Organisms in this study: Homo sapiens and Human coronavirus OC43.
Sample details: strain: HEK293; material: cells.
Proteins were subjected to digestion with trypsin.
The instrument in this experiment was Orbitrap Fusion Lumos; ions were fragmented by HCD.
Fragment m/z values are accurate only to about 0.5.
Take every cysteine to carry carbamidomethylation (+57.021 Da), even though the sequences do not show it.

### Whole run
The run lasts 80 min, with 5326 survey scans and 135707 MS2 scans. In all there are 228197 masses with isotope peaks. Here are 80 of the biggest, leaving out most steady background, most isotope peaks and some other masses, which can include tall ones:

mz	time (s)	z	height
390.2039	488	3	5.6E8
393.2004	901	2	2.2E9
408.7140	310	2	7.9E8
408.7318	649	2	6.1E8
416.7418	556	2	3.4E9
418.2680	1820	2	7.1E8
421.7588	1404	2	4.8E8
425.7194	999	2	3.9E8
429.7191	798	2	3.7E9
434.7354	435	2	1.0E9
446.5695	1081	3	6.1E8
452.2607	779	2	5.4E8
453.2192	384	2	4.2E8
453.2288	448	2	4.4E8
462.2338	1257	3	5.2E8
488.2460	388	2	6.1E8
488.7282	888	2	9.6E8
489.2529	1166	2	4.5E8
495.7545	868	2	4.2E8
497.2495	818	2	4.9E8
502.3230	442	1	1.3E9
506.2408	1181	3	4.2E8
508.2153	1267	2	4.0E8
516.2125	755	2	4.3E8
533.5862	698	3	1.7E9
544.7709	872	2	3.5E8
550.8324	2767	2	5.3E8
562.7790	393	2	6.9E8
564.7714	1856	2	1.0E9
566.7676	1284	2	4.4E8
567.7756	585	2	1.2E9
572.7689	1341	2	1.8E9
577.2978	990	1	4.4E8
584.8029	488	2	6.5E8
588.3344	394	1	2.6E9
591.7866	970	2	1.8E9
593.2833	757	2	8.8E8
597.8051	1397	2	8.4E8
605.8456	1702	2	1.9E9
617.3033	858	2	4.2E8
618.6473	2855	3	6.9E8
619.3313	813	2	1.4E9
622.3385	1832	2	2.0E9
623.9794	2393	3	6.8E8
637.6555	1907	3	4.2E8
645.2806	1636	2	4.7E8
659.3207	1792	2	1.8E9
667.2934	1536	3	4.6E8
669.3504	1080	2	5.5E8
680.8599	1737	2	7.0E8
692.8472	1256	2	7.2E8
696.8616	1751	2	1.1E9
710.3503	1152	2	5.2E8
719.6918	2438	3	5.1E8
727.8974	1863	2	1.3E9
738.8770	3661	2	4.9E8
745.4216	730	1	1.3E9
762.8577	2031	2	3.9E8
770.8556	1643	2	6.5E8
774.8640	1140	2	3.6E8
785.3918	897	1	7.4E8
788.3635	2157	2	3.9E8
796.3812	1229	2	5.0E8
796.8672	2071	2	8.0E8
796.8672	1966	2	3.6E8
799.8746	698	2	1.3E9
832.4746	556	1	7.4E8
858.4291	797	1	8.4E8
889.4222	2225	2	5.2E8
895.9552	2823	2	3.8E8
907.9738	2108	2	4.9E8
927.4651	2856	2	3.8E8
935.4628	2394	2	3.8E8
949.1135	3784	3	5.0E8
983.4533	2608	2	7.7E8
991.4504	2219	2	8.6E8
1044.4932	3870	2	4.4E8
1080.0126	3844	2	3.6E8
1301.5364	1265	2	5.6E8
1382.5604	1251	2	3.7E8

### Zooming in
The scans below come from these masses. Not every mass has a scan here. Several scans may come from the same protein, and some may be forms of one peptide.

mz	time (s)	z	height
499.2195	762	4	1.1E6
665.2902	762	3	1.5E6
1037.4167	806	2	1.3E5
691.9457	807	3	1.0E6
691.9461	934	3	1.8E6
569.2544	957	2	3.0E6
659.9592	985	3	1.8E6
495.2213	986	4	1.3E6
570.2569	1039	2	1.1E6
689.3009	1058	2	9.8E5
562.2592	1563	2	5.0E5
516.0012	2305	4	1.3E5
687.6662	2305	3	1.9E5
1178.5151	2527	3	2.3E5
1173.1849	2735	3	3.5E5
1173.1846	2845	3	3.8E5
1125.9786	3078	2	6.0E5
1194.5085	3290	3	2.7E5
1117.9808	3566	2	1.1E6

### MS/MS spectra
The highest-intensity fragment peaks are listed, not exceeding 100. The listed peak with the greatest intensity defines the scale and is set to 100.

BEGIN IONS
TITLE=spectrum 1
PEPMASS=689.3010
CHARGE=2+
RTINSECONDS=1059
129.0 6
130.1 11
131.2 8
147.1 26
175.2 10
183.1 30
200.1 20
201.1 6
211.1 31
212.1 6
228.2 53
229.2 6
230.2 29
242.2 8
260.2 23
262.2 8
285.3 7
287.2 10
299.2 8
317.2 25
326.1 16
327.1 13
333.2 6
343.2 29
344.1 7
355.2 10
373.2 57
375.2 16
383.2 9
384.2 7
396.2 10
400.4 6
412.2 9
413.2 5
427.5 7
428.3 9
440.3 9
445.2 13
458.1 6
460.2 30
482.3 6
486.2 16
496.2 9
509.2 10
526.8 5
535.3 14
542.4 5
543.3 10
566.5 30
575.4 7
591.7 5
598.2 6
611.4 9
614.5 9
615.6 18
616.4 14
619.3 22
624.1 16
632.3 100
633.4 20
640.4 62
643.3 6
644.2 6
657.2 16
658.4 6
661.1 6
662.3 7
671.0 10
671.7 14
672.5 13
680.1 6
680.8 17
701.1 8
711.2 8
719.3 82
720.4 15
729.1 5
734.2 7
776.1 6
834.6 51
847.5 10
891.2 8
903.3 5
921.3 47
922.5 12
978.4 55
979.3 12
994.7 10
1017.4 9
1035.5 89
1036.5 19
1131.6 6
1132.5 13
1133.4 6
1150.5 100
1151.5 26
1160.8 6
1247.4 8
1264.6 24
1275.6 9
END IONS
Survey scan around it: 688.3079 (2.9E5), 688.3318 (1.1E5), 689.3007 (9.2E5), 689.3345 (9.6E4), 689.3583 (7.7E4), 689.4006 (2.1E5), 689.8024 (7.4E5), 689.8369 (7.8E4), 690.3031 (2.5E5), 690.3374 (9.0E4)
Sequence: LNN[Deamidated]GGSDSPCDLK (99%)
Ion assignments: 147.1 (y1 +K), 260.2 (y2 +L), 375.2 (y3 +D), 535.3 (y4 +C), 632.3 (y5 +P), 719.3 (y6 +S), 834.6 (y7 +D), 921.3 (y8 +S), 978.4 (y9 +G), 1035.5 (y10 +G), 1150.5 (y11 +N[Deamidated]), 1264.6 (y12 +N), 228.2 (b2 +LN), 343.2 (b3 +N[Deamidated]), 129.0 (y1-H2O), 130.1 (y1-NH3), 242.2 (y2-H2O), 903.3 (y8-H2O), 1132.5 (y11-H2O), 211.1 (b2-NH3), 326.1 (b3-NH3), 383.2 (b4-NH3), 440.3 (b5-NH3), 200.1 (a2), 633.4 (y5 isotope), 720.4 (y6 isotope), 979.3 (y9 isotope), 1036.5 (y10 isotope), 1151.5 (y11 isotope)

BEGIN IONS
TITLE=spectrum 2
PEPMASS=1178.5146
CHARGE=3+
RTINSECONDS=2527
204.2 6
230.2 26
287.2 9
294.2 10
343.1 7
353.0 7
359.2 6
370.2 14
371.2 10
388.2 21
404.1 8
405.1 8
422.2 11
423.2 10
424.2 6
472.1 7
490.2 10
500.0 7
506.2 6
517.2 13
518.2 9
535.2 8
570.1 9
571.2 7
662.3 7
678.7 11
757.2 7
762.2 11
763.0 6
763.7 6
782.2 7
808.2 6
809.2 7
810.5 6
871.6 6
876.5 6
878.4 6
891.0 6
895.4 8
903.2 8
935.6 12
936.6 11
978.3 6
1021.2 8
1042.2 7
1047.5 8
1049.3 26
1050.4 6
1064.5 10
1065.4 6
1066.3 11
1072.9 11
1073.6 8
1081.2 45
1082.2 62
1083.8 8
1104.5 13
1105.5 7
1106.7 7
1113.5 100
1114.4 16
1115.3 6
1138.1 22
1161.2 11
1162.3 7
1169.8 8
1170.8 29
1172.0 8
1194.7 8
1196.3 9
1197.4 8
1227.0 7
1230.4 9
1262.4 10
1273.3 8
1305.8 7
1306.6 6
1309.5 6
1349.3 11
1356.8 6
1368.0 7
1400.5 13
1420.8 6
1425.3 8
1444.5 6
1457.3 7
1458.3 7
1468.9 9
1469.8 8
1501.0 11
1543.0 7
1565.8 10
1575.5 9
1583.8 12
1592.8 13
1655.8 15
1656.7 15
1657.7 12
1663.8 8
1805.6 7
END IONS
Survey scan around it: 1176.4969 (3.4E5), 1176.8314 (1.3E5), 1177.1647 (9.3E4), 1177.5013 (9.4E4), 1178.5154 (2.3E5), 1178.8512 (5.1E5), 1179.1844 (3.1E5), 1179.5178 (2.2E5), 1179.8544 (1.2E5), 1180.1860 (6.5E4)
Sequence: NDGTFSDTSSAIIPSTHM[Oxidation]PDANSEFSSGEIQM[Oxidation]K (99%)
Ion assignments: 294.2 (y2 +M[Oxidation]K), 422.2 (y3 +Q), 808.2 (y7), 895.4 (y8 +S), 1655.8 (y15), 1021.2 (y18++ +THM[Oxidation]), 1064.5 (y19++ +S), 1169.8 (y21++ +IP), 230.2 (b2 +ND), 287.2 (b3 +G), 388.2 (b4 +T), 1309.5 (b13), 1081.2 (b21++), 878.4 (y8-NH3), 370.2 (b4-H2O), 517.2 (b5-H2O or y4-H2O), 535.2 (y4 or b5), 1656.7 (y15 isotope)

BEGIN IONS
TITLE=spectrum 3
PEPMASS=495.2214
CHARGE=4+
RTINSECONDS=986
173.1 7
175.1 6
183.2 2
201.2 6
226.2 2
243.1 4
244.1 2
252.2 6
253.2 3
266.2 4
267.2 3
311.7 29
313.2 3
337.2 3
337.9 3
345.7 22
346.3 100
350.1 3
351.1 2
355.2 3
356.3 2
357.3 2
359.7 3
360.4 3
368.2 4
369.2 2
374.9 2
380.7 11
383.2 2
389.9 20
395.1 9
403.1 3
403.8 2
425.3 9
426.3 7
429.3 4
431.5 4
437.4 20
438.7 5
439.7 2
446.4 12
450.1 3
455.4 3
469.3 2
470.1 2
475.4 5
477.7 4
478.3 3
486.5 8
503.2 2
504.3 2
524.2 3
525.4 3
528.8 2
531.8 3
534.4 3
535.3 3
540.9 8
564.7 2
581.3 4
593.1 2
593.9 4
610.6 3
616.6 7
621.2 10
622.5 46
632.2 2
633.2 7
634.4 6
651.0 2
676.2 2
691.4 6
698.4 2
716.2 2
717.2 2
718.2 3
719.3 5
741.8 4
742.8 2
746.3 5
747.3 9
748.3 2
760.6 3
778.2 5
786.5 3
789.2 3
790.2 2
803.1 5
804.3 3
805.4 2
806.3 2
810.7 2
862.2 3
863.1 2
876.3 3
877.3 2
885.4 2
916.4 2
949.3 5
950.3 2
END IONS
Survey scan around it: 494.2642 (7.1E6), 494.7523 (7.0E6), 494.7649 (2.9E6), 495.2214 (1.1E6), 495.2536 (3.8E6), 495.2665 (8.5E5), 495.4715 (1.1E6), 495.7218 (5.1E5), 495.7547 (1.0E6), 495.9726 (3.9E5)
Sequence: LSSAHSMSDLSGSHMSSEK (99%)
Ion assignments: 581.3 (y5), 718.2 (y6 +H), 949.3 (y9 +SGS), 540.9 (y15+++), 622.5 (y18+++ +SSA), 201.2 (b2 +LS), 950.3 (y9 isotope)

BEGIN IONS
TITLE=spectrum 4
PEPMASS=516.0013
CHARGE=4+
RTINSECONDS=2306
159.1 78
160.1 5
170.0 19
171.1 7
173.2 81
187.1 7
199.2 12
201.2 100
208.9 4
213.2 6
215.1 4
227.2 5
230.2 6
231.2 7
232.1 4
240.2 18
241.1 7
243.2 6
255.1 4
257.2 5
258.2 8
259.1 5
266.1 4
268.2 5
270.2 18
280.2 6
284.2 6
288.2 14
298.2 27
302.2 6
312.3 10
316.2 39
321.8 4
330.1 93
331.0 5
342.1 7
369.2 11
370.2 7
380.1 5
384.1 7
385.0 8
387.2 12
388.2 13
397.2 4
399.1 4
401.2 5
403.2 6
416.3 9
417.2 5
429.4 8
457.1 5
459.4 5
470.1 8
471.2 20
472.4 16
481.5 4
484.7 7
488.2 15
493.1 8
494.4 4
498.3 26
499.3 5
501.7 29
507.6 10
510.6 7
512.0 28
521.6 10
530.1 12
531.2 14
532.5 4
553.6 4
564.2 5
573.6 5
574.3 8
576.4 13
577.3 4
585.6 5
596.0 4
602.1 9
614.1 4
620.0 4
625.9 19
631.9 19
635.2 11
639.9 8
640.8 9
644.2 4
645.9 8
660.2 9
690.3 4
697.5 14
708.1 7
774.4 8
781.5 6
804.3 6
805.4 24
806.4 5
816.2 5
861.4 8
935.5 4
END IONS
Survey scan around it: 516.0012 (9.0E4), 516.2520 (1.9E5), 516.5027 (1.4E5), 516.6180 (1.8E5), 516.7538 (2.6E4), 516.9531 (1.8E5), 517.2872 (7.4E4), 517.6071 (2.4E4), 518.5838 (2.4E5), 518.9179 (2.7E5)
Sequence: WAELFHMSPTSNEDLRK (99%)
Ion assignments: 416.3 (y3 +LRK), 531.2 (y4 +D), 660.2 (y5 +E), 774.4 (y6 +N), 861.4 (y7 +S), 530.1 (y9++ +PT), 602.1 (y15+++), 625.9 (y16+++ +A), 258.2 (b2 +WA), 387.2 (b3 +E), 501.7 (b8++), 240.2 (b2-H2O), 369.2 (b3-H2O), 230.2 (a2), 159.1 (imm(W))

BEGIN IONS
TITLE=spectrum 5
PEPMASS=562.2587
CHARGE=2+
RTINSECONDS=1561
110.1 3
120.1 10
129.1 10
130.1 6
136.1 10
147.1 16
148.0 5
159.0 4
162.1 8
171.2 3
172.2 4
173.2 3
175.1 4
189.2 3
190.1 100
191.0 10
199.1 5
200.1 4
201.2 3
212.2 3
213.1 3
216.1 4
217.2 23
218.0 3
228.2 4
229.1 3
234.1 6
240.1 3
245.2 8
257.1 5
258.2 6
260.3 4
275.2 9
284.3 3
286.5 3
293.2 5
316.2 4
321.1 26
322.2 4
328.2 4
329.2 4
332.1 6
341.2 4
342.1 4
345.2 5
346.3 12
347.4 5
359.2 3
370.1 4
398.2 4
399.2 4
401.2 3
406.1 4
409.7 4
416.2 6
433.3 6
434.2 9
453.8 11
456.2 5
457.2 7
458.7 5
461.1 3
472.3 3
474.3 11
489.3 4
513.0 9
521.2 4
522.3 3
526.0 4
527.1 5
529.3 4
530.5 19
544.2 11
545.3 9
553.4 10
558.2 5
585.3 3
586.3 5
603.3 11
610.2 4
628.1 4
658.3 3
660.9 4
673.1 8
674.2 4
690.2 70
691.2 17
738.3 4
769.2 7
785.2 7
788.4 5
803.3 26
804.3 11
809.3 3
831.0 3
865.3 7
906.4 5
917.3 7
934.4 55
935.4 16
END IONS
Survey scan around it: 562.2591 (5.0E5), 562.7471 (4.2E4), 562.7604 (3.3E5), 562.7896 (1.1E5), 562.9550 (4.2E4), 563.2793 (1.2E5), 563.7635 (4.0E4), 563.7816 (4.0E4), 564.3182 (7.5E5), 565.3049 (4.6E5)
Sequence: [Acetyl]-M[Oxidation]MLSEQAQK (98%)
Ion assignments: 147.1 (y1 +K), 275.2 (y2 +Q), 346.3 (y3 +A), 474.3 (y4 +Q), 603.3 (y5 +E), 690.2 (y6 +S), 803.3 (y7 +L), 934.4 (y8 +M), 190.1 (b1 +[Acetyl]-M[Oxidation]), 321.1 (b2 +M), 434.2 (b3 +L), 521.2 (b4 +S), 129.1 (y1-H2O), 257.1 (y2-H2O), 258.2 (y2-NH3), 328.2 (y3-H2O), 585.3 (y5-H2O), 586.3 (y5-NH3), 416.2 (b3-H2O), 162.1 (a1), 553.4 (parent-H2O++), 691.2 (y6 isotope), 804.3 (y7 isotope), 935.4 (y8 isotope)

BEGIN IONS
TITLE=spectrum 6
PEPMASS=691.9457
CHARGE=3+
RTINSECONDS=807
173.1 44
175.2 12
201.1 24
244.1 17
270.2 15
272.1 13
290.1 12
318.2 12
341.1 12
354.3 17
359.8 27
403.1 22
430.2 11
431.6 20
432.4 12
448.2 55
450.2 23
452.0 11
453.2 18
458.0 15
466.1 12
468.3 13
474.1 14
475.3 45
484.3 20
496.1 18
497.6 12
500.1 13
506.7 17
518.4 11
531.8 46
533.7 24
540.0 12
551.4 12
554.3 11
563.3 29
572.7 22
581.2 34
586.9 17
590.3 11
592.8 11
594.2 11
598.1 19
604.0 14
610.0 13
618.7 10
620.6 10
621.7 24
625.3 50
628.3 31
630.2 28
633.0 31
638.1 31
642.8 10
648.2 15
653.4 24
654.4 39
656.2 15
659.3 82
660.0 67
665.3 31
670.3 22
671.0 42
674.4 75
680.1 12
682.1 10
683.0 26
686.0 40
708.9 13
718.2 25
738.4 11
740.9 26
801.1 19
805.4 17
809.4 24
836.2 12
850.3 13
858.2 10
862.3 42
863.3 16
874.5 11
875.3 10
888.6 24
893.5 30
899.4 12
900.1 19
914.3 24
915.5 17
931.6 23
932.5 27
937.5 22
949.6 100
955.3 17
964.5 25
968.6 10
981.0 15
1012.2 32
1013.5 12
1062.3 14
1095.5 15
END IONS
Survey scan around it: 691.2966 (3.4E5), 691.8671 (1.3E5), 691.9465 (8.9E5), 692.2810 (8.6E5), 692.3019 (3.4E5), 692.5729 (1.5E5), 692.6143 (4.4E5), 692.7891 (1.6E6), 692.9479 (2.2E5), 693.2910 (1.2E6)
Compared with scan 3, this peptide measures about 95.96 Da heavier. The peaks in common include scan 3's b2, y5, y6 and y9. Shifted by that mass, divided by the ion's charge: that scan's y18+++ to 654.4.
Sequence: LSSAHS[Phospho]M[Oxidation]SDLSGSHMSSEK (85%); alternatively LSSAHSM[Oxidation]S[Phospho]DLSGSHMSSEK (15%)
Ion assignments (top candidate): 450.2 (y4), 581.2 (y5 +M), 718.2 (y6 +H), 805.4 (y7 +S), 862.3 (y8 +G), 949.6 (y9 +S), 475.3 (y9++), 531.8 (y10++ +L), 633.0 (y12++ +SD), 858.2 (y15++ +HS[Phospho]M[Oxidation]), 937.5 (y17++ +SA), 625.3 (y17+++), 981.0 (y18++ +S), 654.4 (y18+++), 201.1 (b2 +LS), 496.1 (b5 +SAH), 1012.2 (b9), 506.7 (b9++), 900.1 (b17++), 964.5 (b18++ +E), 341.1 (b4-H2O), 914.3 (b9-H3PO4), 173.1 (a2), 563.3 (b10++ or y5-H2O), 659.3 (parent-H3PO4+++), 686.0 (parent-H2O+++), 863.3 (y8 isotope)

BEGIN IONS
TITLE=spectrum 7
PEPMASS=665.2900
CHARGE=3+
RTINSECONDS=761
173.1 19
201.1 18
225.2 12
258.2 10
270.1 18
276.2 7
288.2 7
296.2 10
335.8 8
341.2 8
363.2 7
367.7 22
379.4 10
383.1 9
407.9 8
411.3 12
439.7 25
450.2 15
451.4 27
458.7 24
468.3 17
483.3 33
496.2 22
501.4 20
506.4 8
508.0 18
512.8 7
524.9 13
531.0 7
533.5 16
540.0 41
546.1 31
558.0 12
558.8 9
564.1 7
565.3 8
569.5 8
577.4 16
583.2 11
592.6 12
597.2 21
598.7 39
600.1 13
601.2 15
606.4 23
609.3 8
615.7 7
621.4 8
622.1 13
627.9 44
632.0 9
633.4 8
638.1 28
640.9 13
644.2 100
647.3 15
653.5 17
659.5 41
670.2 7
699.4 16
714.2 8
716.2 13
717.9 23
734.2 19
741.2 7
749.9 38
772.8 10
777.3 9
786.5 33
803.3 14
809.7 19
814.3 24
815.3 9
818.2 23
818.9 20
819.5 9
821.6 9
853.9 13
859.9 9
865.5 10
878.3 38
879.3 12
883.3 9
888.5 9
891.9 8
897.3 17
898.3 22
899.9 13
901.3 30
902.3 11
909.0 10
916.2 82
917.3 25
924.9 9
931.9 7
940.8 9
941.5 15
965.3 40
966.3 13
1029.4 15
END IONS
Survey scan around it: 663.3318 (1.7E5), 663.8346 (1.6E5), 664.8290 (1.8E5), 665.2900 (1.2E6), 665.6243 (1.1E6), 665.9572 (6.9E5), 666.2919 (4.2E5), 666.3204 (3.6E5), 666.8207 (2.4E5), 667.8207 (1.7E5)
Relative to scan 3, the neutral mass is about 15.99 Da heavier. Shared peaks include that scan's b2. Shifted by that mass, divided by the ion's charge: scan 3's y6 to 734.2, y9 to 965.3, y15+++ to 546.1, y18+++ to 627.9.
Sequence: LSSAHSMSDLSGSHM[Oxidation]SSEK (99%)
Ion assignments: 276.2 (y2 +EK), 363.2 (y3 +S), 450.2 (y4 +S), 734.2 (y6 +HM[Oxidation]), 878.3 (y8 +GS), 965.3 (y9 +S), 483.3 (y9++), 540.0 (y10++ +L), 640.9 (y12++ +SD), 749.9 (y14++ +SM), 546.1 (y15+++ +H), 853.9 (y16++ +A), 897.3 (y17++ +S), 598.7 (y17+++), 940.8 (y18++ +S), 627.9 (y18+++), 201.1 (b2 +LS), 288.2 (b3 +S), 496.2 (b5 +AH), 583.2 (b6 +S), 714.2 (b7 +M), 916.2 (b9 +SD), 458.7 (b9++), 1029.4 (b10 +L), 558.8 (b11++ +S), 699.4 (b14++ +GSH), 772.8 (b15++ +M[Oxidation]), 859.9 (b17++ +SS), 931.9 (y18-H2O++), 270.1 (b3-H2O), 341.2 (b4-H2O), 597.2 (y5 or y11++), 659.5 (parent-H2O+++), 879.3 (y8 isotope), 917.3 (b9 isotope), 966.3 (y9 isotope)

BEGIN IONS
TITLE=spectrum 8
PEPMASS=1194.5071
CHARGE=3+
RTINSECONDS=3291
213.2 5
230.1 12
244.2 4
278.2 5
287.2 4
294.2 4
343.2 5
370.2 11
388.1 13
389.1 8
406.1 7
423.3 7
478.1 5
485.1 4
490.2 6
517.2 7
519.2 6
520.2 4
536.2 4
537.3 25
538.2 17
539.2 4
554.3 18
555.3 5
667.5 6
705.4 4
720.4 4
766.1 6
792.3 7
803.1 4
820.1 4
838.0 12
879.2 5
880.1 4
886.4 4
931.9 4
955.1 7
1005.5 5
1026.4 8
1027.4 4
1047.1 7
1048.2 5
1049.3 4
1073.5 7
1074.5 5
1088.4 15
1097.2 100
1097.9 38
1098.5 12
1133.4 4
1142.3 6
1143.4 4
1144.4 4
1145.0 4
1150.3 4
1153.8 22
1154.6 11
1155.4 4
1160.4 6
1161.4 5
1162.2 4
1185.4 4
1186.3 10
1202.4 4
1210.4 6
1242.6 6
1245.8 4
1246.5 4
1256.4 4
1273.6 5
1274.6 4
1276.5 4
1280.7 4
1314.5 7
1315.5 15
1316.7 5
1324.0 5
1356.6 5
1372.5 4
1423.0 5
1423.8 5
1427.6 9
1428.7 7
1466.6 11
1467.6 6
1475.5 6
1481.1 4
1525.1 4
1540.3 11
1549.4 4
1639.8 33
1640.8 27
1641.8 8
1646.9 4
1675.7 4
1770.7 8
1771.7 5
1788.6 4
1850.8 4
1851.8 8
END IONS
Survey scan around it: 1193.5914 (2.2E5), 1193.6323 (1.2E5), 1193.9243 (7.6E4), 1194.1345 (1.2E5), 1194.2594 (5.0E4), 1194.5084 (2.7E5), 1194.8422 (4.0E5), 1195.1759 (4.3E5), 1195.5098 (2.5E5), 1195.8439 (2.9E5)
Sequence: NDGTFSDTS[Phospho]SAIIPSTHMPDANSEFSSGEIQMK (45%); alternatively NDGTFSDTSS[Phospho]AIIPSTHMPDANSEFSSGEIQMK (35%); alternatively NDGTFSDT[Phospho]SSAIIPSTHMPDANSEFSSGEIQMK (10%); alternatively NDGTFS[Phospho]DTSSAIIPSTHMPDANSEFSSGEIQMK (5%)
Ion assignments (top candidate): 278.2 (y2 +MK), 406.1 (y3 +Q), 519.2 (y4 +I), 792.3 (y7 +SGE), 1026.4 (y9 +FS), 1242.6 (y11 +SE), 1356.6 (y12 +N), 1427.6 (y13 +A), 1639.8 (y15 +PD), 1770.7 (y16 +M), 1097.2 (y20++), 1153.8 (y21++ +I), 1245.8 (y23++ +AI), 1423.0 (y26++ +TS[Phospho]S), 230.1 (b2 +ND), 287.2 (b3 +G), 388.1 (b4 +T), 1276.5 (b12), 838.0 (b16++), 370.2 (b4-H2O), 517.2 (b5-H2O), 1088.4 (y20-NH3++ or y20-H2O++), 1027.4 (y9 isotope), 1428.7 (y13 isotope), 1640.8 (y15 isotope), 1771.7 (y16 isotope)

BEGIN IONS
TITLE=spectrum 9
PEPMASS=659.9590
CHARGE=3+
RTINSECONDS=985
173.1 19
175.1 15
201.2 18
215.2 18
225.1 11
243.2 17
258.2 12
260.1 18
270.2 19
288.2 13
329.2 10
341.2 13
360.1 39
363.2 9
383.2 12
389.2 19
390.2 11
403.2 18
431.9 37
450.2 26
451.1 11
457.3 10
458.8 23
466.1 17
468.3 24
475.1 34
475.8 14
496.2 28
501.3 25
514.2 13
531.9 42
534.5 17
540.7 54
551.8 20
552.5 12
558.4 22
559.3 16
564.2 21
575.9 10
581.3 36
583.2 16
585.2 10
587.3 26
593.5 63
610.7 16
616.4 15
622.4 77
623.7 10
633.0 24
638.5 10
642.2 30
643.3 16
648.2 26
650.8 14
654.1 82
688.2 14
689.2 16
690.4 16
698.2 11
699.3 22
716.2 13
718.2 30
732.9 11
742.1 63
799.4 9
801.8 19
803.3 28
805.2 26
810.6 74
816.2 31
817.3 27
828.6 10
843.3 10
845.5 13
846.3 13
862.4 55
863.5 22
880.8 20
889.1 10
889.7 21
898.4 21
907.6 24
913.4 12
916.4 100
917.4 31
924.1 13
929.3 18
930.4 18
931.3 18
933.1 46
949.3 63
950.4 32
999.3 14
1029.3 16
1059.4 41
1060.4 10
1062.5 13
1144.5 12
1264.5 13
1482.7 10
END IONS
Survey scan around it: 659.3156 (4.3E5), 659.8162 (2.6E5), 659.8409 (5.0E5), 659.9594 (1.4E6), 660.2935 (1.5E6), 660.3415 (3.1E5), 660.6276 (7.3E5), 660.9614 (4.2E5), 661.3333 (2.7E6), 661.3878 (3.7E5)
Same neutral mass as scan 3, at another charge and at about the same time. The peaks in common include scan 3's b2, y5, y6, y9, y15+++ and y18+++.
Sequence: LSSAHSMSDLSGSHMSSEK (99%)
Ion assignments: 363.2 (y3 +SEK), 450.2 (y4 +S), 581.3 (y5 +M), 718.2 (y6 +H), 805.2 (y7 +S), 403.2 (y7++), 862.4 (y8 +G), 431.9 (y8++), 949.3 (y9 +S), 475.1 (y9++), 1062.5 (y10 +L), 531.9 (y10++), 1264.5 (y12 +SD), 633.0 (y12++), 1482.7 (y14 +SM), 742.1 (y14++), 810.6 (y15++ +H), 540.7 (y15+++), 846.3 (y16++ +A), 593.5 (y17+++ +S), 933.1 (y18++ +S), 622.4 (y18+++), 201.2 (b2 +LS), 288.2 (b3 +S), 496.2 (b5 +AH), 583.2 (b6 +S), 458.8 (b9++ +MSD), 1029.3 (b10 +L), 587.3 (b12++ +SG), 699.3 (b14++ +SH), 258.2 (y2-H2O), 799.4 (b16-H2O++), 173.1 (a2), 260.1 (a3), 564.2 (y5-NH3 or y16+++), 916.4 (b18++ or b9), 654.1 (parent-H2O+++), 451.1 (y4 isotope), 863.5 (y8 isotope), 950.4 (y9 isotope)

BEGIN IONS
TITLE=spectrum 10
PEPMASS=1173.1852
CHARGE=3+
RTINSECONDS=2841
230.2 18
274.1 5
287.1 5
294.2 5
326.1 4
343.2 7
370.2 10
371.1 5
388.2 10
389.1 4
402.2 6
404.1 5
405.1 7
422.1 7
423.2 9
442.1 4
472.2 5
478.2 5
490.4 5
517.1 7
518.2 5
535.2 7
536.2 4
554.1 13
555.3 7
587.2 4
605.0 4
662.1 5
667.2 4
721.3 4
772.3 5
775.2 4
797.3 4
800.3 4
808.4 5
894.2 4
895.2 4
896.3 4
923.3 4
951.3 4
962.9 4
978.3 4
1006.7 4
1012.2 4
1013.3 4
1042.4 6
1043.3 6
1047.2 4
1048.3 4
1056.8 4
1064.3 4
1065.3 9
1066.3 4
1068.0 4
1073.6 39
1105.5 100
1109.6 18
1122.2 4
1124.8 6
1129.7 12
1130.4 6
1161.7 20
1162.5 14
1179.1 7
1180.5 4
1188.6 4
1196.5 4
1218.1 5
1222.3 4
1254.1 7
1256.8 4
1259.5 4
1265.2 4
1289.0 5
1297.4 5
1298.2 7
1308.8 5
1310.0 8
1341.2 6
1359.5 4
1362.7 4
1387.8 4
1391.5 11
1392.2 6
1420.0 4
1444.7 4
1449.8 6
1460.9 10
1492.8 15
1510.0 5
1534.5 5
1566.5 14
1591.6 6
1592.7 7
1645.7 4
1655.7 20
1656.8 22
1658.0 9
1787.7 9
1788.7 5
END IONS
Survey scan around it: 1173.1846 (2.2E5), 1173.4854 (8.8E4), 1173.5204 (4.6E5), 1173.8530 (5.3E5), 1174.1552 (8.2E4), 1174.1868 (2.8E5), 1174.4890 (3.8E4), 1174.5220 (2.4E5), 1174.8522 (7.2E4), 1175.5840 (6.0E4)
Compared with scan 2, this peptide measures about 15.99 Da lighter. The peaks in common include scan 2's b2, b3, b4, y2, y7 and y15. Shifted by that mass, divided by the ion's charge: scan 2's b21++ to 1073.6, y21++ to 1161.7.
Sequence: NDGTFSDTSSAIIPSTHMPDANSEFSSGEIQM[Oxidation]K (98%)
Ion assignments: 294.2 (y2 +M[Oxidation]K), 721.3 (y6), 808.4 (y7 +S), 1655.7 (y15), 1161.7 (y21++), 1218.1 (y22++ +I), 1297.4 (y24++ +SA), 1391.5 (y26++ +TS), 230.2 (b2 +ND), 287.1 (b3 +G), 388.2 (b4 +T), 1196.5 (b12), 1073.6 (b21++), 370.2 (b4-H2O), 1065.3 (b11-H2O or b21-NH3++), 389.1 (b4 isotope), 1656.8 (y15 isotope)

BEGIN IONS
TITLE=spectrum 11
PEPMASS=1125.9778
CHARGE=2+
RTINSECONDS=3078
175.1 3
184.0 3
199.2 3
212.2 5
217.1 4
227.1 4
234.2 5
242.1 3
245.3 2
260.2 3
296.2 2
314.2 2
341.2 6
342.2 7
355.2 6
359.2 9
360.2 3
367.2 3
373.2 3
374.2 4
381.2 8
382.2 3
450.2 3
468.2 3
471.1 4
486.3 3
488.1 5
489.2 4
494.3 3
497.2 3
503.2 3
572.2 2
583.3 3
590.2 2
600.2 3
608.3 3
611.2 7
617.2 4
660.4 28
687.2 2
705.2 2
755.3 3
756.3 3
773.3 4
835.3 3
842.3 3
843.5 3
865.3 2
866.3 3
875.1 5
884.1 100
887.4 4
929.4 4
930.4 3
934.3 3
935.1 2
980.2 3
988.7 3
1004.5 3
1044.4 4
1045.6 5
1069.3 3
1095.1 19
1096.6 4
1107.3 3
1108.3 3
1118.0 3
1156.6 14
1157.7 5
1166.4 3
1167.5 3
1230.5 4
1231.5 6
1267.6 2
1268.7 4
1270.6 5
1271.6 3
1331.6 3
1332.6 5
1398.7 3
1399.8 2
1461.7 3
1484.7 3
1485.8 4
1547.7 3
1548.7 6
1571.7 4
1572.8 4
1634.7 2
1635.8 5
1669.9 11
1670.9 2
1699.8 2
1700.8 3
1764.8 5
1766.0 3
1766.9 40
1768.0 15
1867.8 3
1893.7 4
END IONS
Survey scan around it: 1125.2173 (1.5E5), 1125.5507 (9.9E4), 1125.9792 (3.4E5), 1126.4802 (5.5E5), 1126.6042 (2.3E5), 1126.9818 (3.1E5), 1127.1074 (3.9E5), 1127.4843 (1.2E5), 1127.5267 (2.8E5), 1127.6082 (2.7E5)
Sequence: NPFEESSETWDSSM[Oxidation]NLFSK (90%)
Ion assignments: 234.2 (y2 +SK), 381.2 (y3 +F), 494.3 (y4 +L), 608.3 (y5 +N), 755.3 (y6 +M[Oxidation]), 842.3 (y7 +S), 929.4 (y8 +S), 1044.4 (y9 +D), 1230.5 (y10 +W), 1331.6 (y11 +T), 1547.7 (y13 +SE), 1634.7 (y14 +S), 212.2 (b2 +NP), 359.2 (b3 +F), 488.1 (b4 +E), 617.2 (b5 +E), 217.1 (y2-NH3), 341.2 (b3-H2O), 342.2 (b3-NH3), 471.1 (b4-NH3), 600.2 (b5-NH3), 687.2 (b6-NH3), 773.3 (b7-H2O), 1004.5 (b9-NH3), 184.0 (a2), 360.2 (b3 isotope), 382.2 (y3 isotope)

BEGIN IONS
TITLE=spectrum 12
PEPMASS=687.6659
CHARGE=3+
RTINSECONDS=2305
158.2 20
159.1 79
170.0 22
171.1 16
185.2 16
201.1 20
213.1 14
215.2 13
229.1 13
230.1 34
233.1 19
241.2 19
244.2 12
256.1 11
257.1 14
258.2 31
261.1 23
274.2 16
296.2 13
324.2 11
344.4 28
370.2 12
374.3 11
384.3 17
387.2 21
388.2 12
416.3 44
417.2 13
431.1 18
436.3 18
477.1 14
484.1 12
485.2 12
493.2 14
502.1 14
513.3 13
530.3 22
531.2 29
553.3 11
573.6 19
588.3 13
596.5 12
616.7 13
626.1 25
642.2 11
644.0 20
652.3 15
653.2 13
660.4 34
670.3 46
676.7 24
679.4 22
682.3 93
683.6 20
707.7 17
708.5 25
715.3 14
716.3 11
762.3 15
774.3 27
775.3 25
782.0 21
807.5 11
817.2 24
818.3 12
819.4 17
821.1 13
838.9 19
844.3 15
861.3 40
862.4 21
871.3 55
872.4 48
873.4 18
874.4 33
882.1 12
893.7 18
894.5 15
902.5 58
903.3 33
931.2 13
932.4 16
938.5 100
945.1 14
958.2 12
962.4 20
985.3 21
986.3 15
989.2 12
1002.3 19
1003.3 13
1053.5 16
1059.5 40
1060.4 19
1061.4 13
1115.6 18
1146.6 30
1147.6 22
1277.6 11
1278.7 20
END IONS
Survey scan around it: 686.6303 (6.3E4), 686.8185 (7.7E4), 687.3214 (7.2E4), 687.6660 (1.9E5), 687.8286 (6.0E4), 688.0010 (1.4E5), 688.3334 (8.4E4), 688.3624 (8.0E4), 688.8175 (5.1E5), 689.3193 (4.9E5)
Same neutral mass as scan 4, in a different charge state and at about the same time. Recurring here: that scan's b2, b3, y3, y4, y5, y6, y7 and y9++.
Sequence: WAELFHMSPTSNEDLRK (99%)
Ion assignments: 416.3 (y3 +LRK), 531.2 (y4 +D), 660.4 (y5 +E), 774.3 (y6 +N), 861.3 (y7 +S), 962.4 (y8 +T), 1059.5 (y9 +P), 530.3 (y9++), 1146.6 (y10 +S), 1277.6 (y11 +M), 707.7 (y12++ +H), 902.5 (y15++ +ELF), 258.2 (b2 +WA), 387.2 (b3 +E), 1002.3 (b8), 958.2 (b16++), 513.3 (y4-H2O), 230.1 (a2), 159.1 (imm(W)), 417.2 (y3 isotope), 862.4 (y7 isotope), 1003.3 (b8 isotope), 1060.4 (y9 isotope), 1147.6 (y10 isotope)

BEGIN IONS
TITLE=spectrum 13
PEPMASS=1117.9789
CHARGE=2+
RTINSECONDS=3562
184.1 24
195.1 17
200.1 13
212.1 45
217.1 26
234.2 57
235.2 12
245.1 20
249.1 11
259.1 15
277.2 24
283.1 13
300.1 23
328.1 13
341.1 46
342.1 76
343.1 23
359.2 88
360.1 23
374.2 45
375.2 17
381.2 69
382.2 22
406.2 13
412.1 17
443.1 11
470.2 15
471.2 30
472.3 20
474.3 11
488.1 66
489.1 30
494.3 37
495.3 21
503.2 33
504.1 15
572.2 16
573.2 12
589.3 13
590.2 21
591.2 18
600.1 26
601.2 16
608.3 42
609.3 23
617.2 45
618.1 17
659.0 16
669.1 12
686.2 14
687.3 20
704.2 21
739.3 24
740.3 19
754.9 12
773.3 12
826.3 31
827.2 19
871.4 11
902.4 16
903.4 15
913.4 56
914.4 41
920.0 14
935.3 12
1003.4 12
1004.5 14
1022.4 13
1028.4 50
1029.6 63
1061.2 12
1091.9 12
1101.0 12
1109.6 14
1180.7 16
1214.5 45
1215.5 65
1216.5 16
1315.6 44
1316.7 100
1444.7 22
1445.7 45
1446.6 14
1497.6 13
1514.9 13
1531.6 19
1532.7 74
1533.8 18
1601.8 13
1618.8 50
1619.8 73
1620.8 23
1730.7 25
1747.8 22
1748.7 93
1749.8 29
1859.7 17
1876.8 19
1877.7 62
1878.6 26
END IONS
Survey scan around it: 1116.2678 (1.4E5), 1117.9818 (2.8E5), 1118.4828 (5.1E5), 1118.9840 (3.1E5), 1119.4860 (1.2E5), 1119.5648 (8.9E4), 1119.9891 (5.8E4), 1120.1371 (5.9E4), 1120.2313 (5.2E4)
Against scan 11, this peptide measures about 16.00 Da lighter. The peaks in common include scan 11's b2, b3, b4, b5, y2, y3, y4 and y5. Shifted by that mass: that scan's y6 to 739.3, y7 to 826.3, y8 to 913.4, y9 to 1028.4, y10 to 1214.5.
Sequence: NPFEESSETWDSSMNLFSK (99%)
Ion assignments: 234.2 (y2 +SK), 381.2 (y3 +F), 494.3 (y4 +L), 608.3 (y5 +N), 739.3 (y6 +M), 826.3 (y7 +S), 913.4 (y8 +S), 1028.4 (y9 +D), 1214.5 (y10 +W), 1315.6 (y11 +T), 1444.7 (y12 +E), 1531.6 (y13 +S), 1618.8 (y14 +S), 1747.8 (y15 +E), 1876.8 (y16 +E), 212.1 (b2 +NP), 359.2 (b3 +F), 488.1 (b4 +E), 617.2 (b5 +E), 704.2 (b6 +S), 217.1 (y2-NH3), 1730.7 (y15-NH3), 1859.7 (y16-NH3), 195.1 (b2-NH3), 341.1 (b3-H2O), 342.1 (b3-NH3), 470.2 (b4-H2O), 471.2 (b4-NH3), 686.2 (b6-H2O), 687.3 (b6-NH3), 773.3 (b7-H2O), 902.4 (b8-H2O), 1003.4 (b9-H2O), 184.1 (a2), 589.3 (a5), 360.1 (b3 isotope), 382.2 (y3 isotope), 618.1 (b5 isotope), 827.2 (y7 isotope), 914.4 (y8 isotope)

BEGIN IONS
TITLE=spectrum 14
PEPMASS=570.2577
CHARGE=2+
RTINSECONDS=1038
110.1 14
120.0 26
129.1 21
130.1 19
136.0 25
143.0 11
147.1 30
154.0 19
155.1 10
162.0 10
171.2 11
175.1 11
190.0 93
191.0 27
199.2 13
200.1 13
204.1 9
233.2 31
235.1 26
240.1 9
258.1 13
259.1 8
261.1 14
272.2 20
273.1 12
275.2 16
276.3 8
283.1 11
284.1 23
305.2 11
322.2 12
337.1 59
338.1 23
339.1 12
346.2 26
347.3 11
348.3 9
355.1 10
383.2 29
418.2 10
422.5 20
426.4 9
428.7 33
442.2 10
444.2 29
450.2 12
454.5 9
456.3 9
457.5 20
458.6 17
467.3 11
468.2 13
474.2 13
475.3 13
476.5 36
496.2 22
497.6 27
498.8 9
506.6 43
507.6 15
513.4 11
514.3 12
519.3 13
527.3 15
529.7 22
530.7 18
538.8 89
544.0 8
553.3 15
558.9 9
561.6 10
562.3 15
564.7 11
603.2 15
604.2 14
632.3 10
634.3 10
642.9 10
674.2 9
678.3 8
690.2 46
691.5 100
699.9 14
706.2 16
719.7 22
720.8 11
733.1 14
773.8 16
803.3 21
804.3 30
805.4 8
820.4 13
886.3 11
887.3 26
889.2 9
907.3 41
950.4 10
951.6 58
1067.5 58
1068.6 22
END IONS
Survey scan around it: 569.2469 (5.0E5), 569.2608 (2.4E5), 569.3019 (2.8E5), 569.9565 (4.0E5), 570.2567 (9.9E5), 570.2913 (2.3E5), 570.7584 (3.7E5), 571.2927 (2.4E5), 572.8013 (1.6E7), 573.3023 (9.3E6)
Against scan 5, this peptide measures about 16.00 Da heavier. Recurring here: that scan's b1, y1, y2, y3, y4, y5, y6 and y7. Shifted by that mass: scan 5's b2 to 337.1, b3 to 450.2, y8 to 950.4.
Sequence: [Acetyl]-M[Oxidation]M[Oxidation]LSEQAQK (99%)
Ion assignments: 147.1 (y1 +K), 275.2 (y2 +Q), 346.2 (y3 +A), 474.2 (y4 +Q), 603.2 (y5 +E), 690.2 (y6 +S), 803.3 (y7 +L), 950.4 (y8 +M[Oxidation]), 190.0 (b1 +[Acetyl]-M[Oxidation]), 337.1 (b2 +M[Oxidation]), 450.2 (b3 +L), 258.1 (y2-NH3), 162.0 (a1)

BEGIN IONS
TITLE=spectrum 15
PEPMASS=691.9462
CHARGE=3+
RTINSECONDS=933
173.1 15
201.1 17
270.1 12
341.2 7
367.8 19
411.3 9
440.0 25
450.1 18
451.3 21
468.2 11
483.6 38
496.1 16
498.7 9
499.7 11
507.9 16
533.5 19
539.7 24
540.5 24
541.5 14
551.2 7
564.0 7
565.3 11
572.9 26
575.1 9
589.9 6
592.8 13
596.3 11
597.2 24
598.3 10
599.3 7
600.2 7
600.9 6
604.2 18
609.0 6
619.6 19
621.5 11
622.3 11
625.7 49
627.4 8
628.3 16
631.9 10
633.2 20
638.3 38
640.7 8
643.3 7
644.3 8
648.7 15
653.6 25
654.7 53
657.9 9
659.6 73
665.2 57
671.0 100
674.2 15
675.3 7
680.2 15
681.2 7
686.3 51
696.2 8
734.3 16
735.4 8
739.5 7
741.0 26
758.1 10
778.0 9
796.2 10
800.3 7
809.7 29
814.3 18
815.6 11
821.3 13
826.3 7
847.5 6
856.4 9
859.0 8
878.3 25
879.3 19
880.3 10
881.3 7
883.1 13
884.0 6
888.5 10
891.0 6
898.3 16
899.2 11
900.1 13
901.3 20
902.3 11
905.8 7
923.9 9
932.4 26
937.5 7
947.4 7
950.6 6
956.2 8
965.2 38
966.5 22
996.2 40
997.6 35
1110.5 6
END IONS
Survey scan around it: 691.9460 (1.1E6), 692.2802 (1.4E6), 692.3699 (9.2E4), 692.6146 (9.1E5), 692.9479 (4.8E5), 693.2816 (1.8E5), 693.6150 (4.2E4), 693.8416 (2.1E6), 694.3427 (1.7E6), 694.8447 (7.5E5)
Same precursor as scan 6, but 2 min later. A modification may sit on another residue here, which would move the fragments between the two sites. Recurring here: that scan's b2, b5, b17++, y4 and y17++.
Sequence: LSSAHS[Phospho]MSDLSGSHM[Oxidation]SSEK (60%); alternatively LSSAHSMS[Phospho]DLSGSHM[Oxidation]SSEK (35%)
Ion assignments (top candidate): 450.1 (y4), 734.3 (y6 +HM[Oxidation]), 821.3 (y7 +S), 878.3 (y8 +G), 965.2 (y9 +S), 483.6 (y9++), 539.7 (y10++ +L), 640.7 (y12++ +SD), 937.5 (y17++), 201.1 (b2 +LS), 496.1 (b5 +SAH), 996.2 (b9), 498.7 (b9++), 627.4 (b12++ +LSG), 671.0 (b13++ +S), 739.5 (b14++ +H), 856.4 (b16++ +M[Oxidation]S), 900.1 (b17++ +S), 947.4 (y9-H2O), 888.5 (y17-H3PO4++), 270.1 (b3-H2O), 341.2 (b4-H2O), 696.2 (b7-H3PO4), 898.3 (b9-H3PO4), 597.2 (y5 or y11++), 659.6 (parent-H3PO4+++), 686.3 (parent-H2O+++), 735.4 (y6 isotope), 899.2 (b9-H3PO4 isotope)

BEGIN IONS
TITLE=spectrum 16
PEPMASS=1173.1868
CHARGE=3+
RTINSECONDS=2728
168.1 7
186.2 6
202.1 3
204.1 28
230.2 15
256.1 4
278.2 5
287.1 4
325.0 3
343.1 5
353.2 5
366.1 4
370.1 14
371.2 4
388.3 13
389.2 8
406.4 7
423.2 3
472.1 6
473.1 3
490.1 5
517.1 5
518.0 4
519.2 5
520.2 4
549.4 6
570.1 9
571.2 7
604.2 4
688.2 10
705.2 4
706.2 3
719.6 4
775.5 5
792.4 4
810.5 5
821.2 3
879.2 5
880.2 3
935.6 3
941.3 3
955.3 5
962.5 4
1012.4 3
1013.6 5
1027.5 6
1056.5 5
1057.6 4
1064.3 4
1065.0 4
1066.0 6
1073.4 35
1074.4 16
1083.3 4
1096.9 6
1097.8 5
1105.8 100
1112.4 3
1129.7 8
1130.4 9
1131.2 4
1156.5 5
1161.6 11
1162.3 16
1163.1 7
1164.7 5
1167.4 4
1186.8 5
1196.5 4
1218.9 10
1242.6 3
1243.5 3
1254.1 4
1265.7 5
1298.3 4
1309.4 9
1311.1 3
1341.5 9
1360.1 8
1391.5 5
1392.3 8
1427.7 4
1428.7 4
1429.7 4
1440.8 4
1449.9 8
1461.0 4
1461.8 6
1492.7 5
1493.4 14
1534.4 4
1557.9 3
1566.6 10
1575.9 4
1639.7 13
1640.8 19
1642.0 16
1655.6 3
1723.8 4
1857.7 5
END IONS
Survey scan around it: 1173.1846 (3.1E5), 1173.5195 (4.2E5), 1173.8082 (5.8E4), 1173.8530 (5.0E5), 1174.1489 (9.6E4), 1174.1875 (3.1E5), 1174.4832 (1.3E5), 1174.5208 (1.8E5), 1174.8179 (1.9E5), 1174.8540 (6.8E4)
The same precursor as scan 10, but 2 min earlier. A modification may sit on another residue here, which would move the fragments between the two sites. Recurring here: scan 10's b2, b3, b12 and y21++.
Sequence: NDGTFSDTSSAIIPSTHM[Oxidation]PDANSEFSSGEIQMK (99%)
Ion assignments: 278.2 (y2 +MK), 406.4 (y3 +Q), 204.1 (y3++), 519.2 (y4 +I), 792.4 (y7 +SGE), 1242.6 (y11), 1427.7 (y13 +AN), 1639.7 (y15 +PD), 962.5 (y17++ +HM[Oxidation]), 1056.5 (y19++ +ST), 1161.6 (y21++ +IP), 230.2 (b2 +ND), 287.1 (b3 +G), 1012.4 (b10), 1083.3 (b11 +A), 1196.5 (b12 +I), 1309.4 (b13 +I), 1493.4 (b15 +PS), 688.2 (y6-NH3), 370.1 (b4-H2O), 517.1 (b5-H2O), 604.2 (b6-H2O), 1073.4 (b21-NH3++), 202.1 (a2), 388.3 (b4 or y3-H2O), 371.2 (b4-H2O isotope), 1428.7 (y13 isotope)

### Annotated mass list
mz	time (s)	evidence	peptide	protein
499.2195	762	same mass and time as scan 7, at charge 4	LSSAHSMSDLSGSHM[Oxidation]SSEK	RAB11FIP2
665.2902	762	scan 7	LSSAHSMSDLSGSHM[Oxidation]SSEK	RAB11FIP2
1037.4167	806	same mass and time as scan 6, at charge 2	LSSAHS[Phospho]M[Oxidation]SDLSGSHMSSEK (site uncertain)	RAB11FIP2
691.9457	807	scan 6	LSSAHS[Phospho]M[Oxidation]SDLSGSHMSSEK (site uncertain)	RAB11FIP2
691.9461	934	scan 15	LSSAHS[Phospho]MSDLSGSHM[Oxidation]SSEK (site uncertain)	RAB11FIP2
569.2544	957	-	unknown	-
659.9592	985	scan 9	LSSAHSMSDLSGSHMSSEK	RAB11FIP2
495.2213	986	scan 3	LSSAHSMSDLSGSHMSSEK	RAB11FIP2
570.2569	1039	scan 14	[Acetyl]-M[Oxidation]M[Oxidation]LSEQAQK	RAB11FIP2
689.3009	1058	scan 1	LNN[Deamidated]GGSDSPCDLK	RAB11FIP2
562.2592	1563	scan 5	[Acetyl]-M[Oxidation]MLSEQAQK	RAB11FIP2
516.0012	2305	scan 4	WAELFHMSPTSNEDLRK	a variant or close relative of RAB11FIP2
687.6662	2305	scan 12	WAELFHMSPTSNEDLRK	a variant or close relative of RAB11FIP2
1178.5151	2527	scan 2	NDGTFSDTSSAIIPSTHM[Oxidation]PDANSEFSSGEIQM[Oxidation]K	RAB11FIP2
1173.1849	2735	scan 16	NDGTFSDTSSAIIPSTHM[Oxidation]PDANSEFSSGEIQMK	RAB11FIP2
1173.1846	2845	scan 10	NDGTFSDTSSAIIPSTHMPDANSEFSSGEIQM[Oxidation]K	RAB11FIP2
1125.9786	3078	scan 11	NPFEESSETWDSSM[Oxidation]NLFSK	RAB11FIP2
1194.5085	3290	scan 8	NDGTFSDTS[Phospho]SAIIPSTHMPDANSEFSSGEIQMK (site uncertain)	RAB11FIP2
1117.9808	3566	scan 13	NPFEESSETWDSSMNLFSK	RAB11FIP2

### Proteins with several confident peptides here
- Scans 1, 2, 3, 4, 5, 6, 7, 8, 9, 10, 11, 12, 13, 14, 15 and 16: 6 peptides of Rab11 family-interacting protein 2 (RAB11FIP2, Q7L804) or of its close relatives.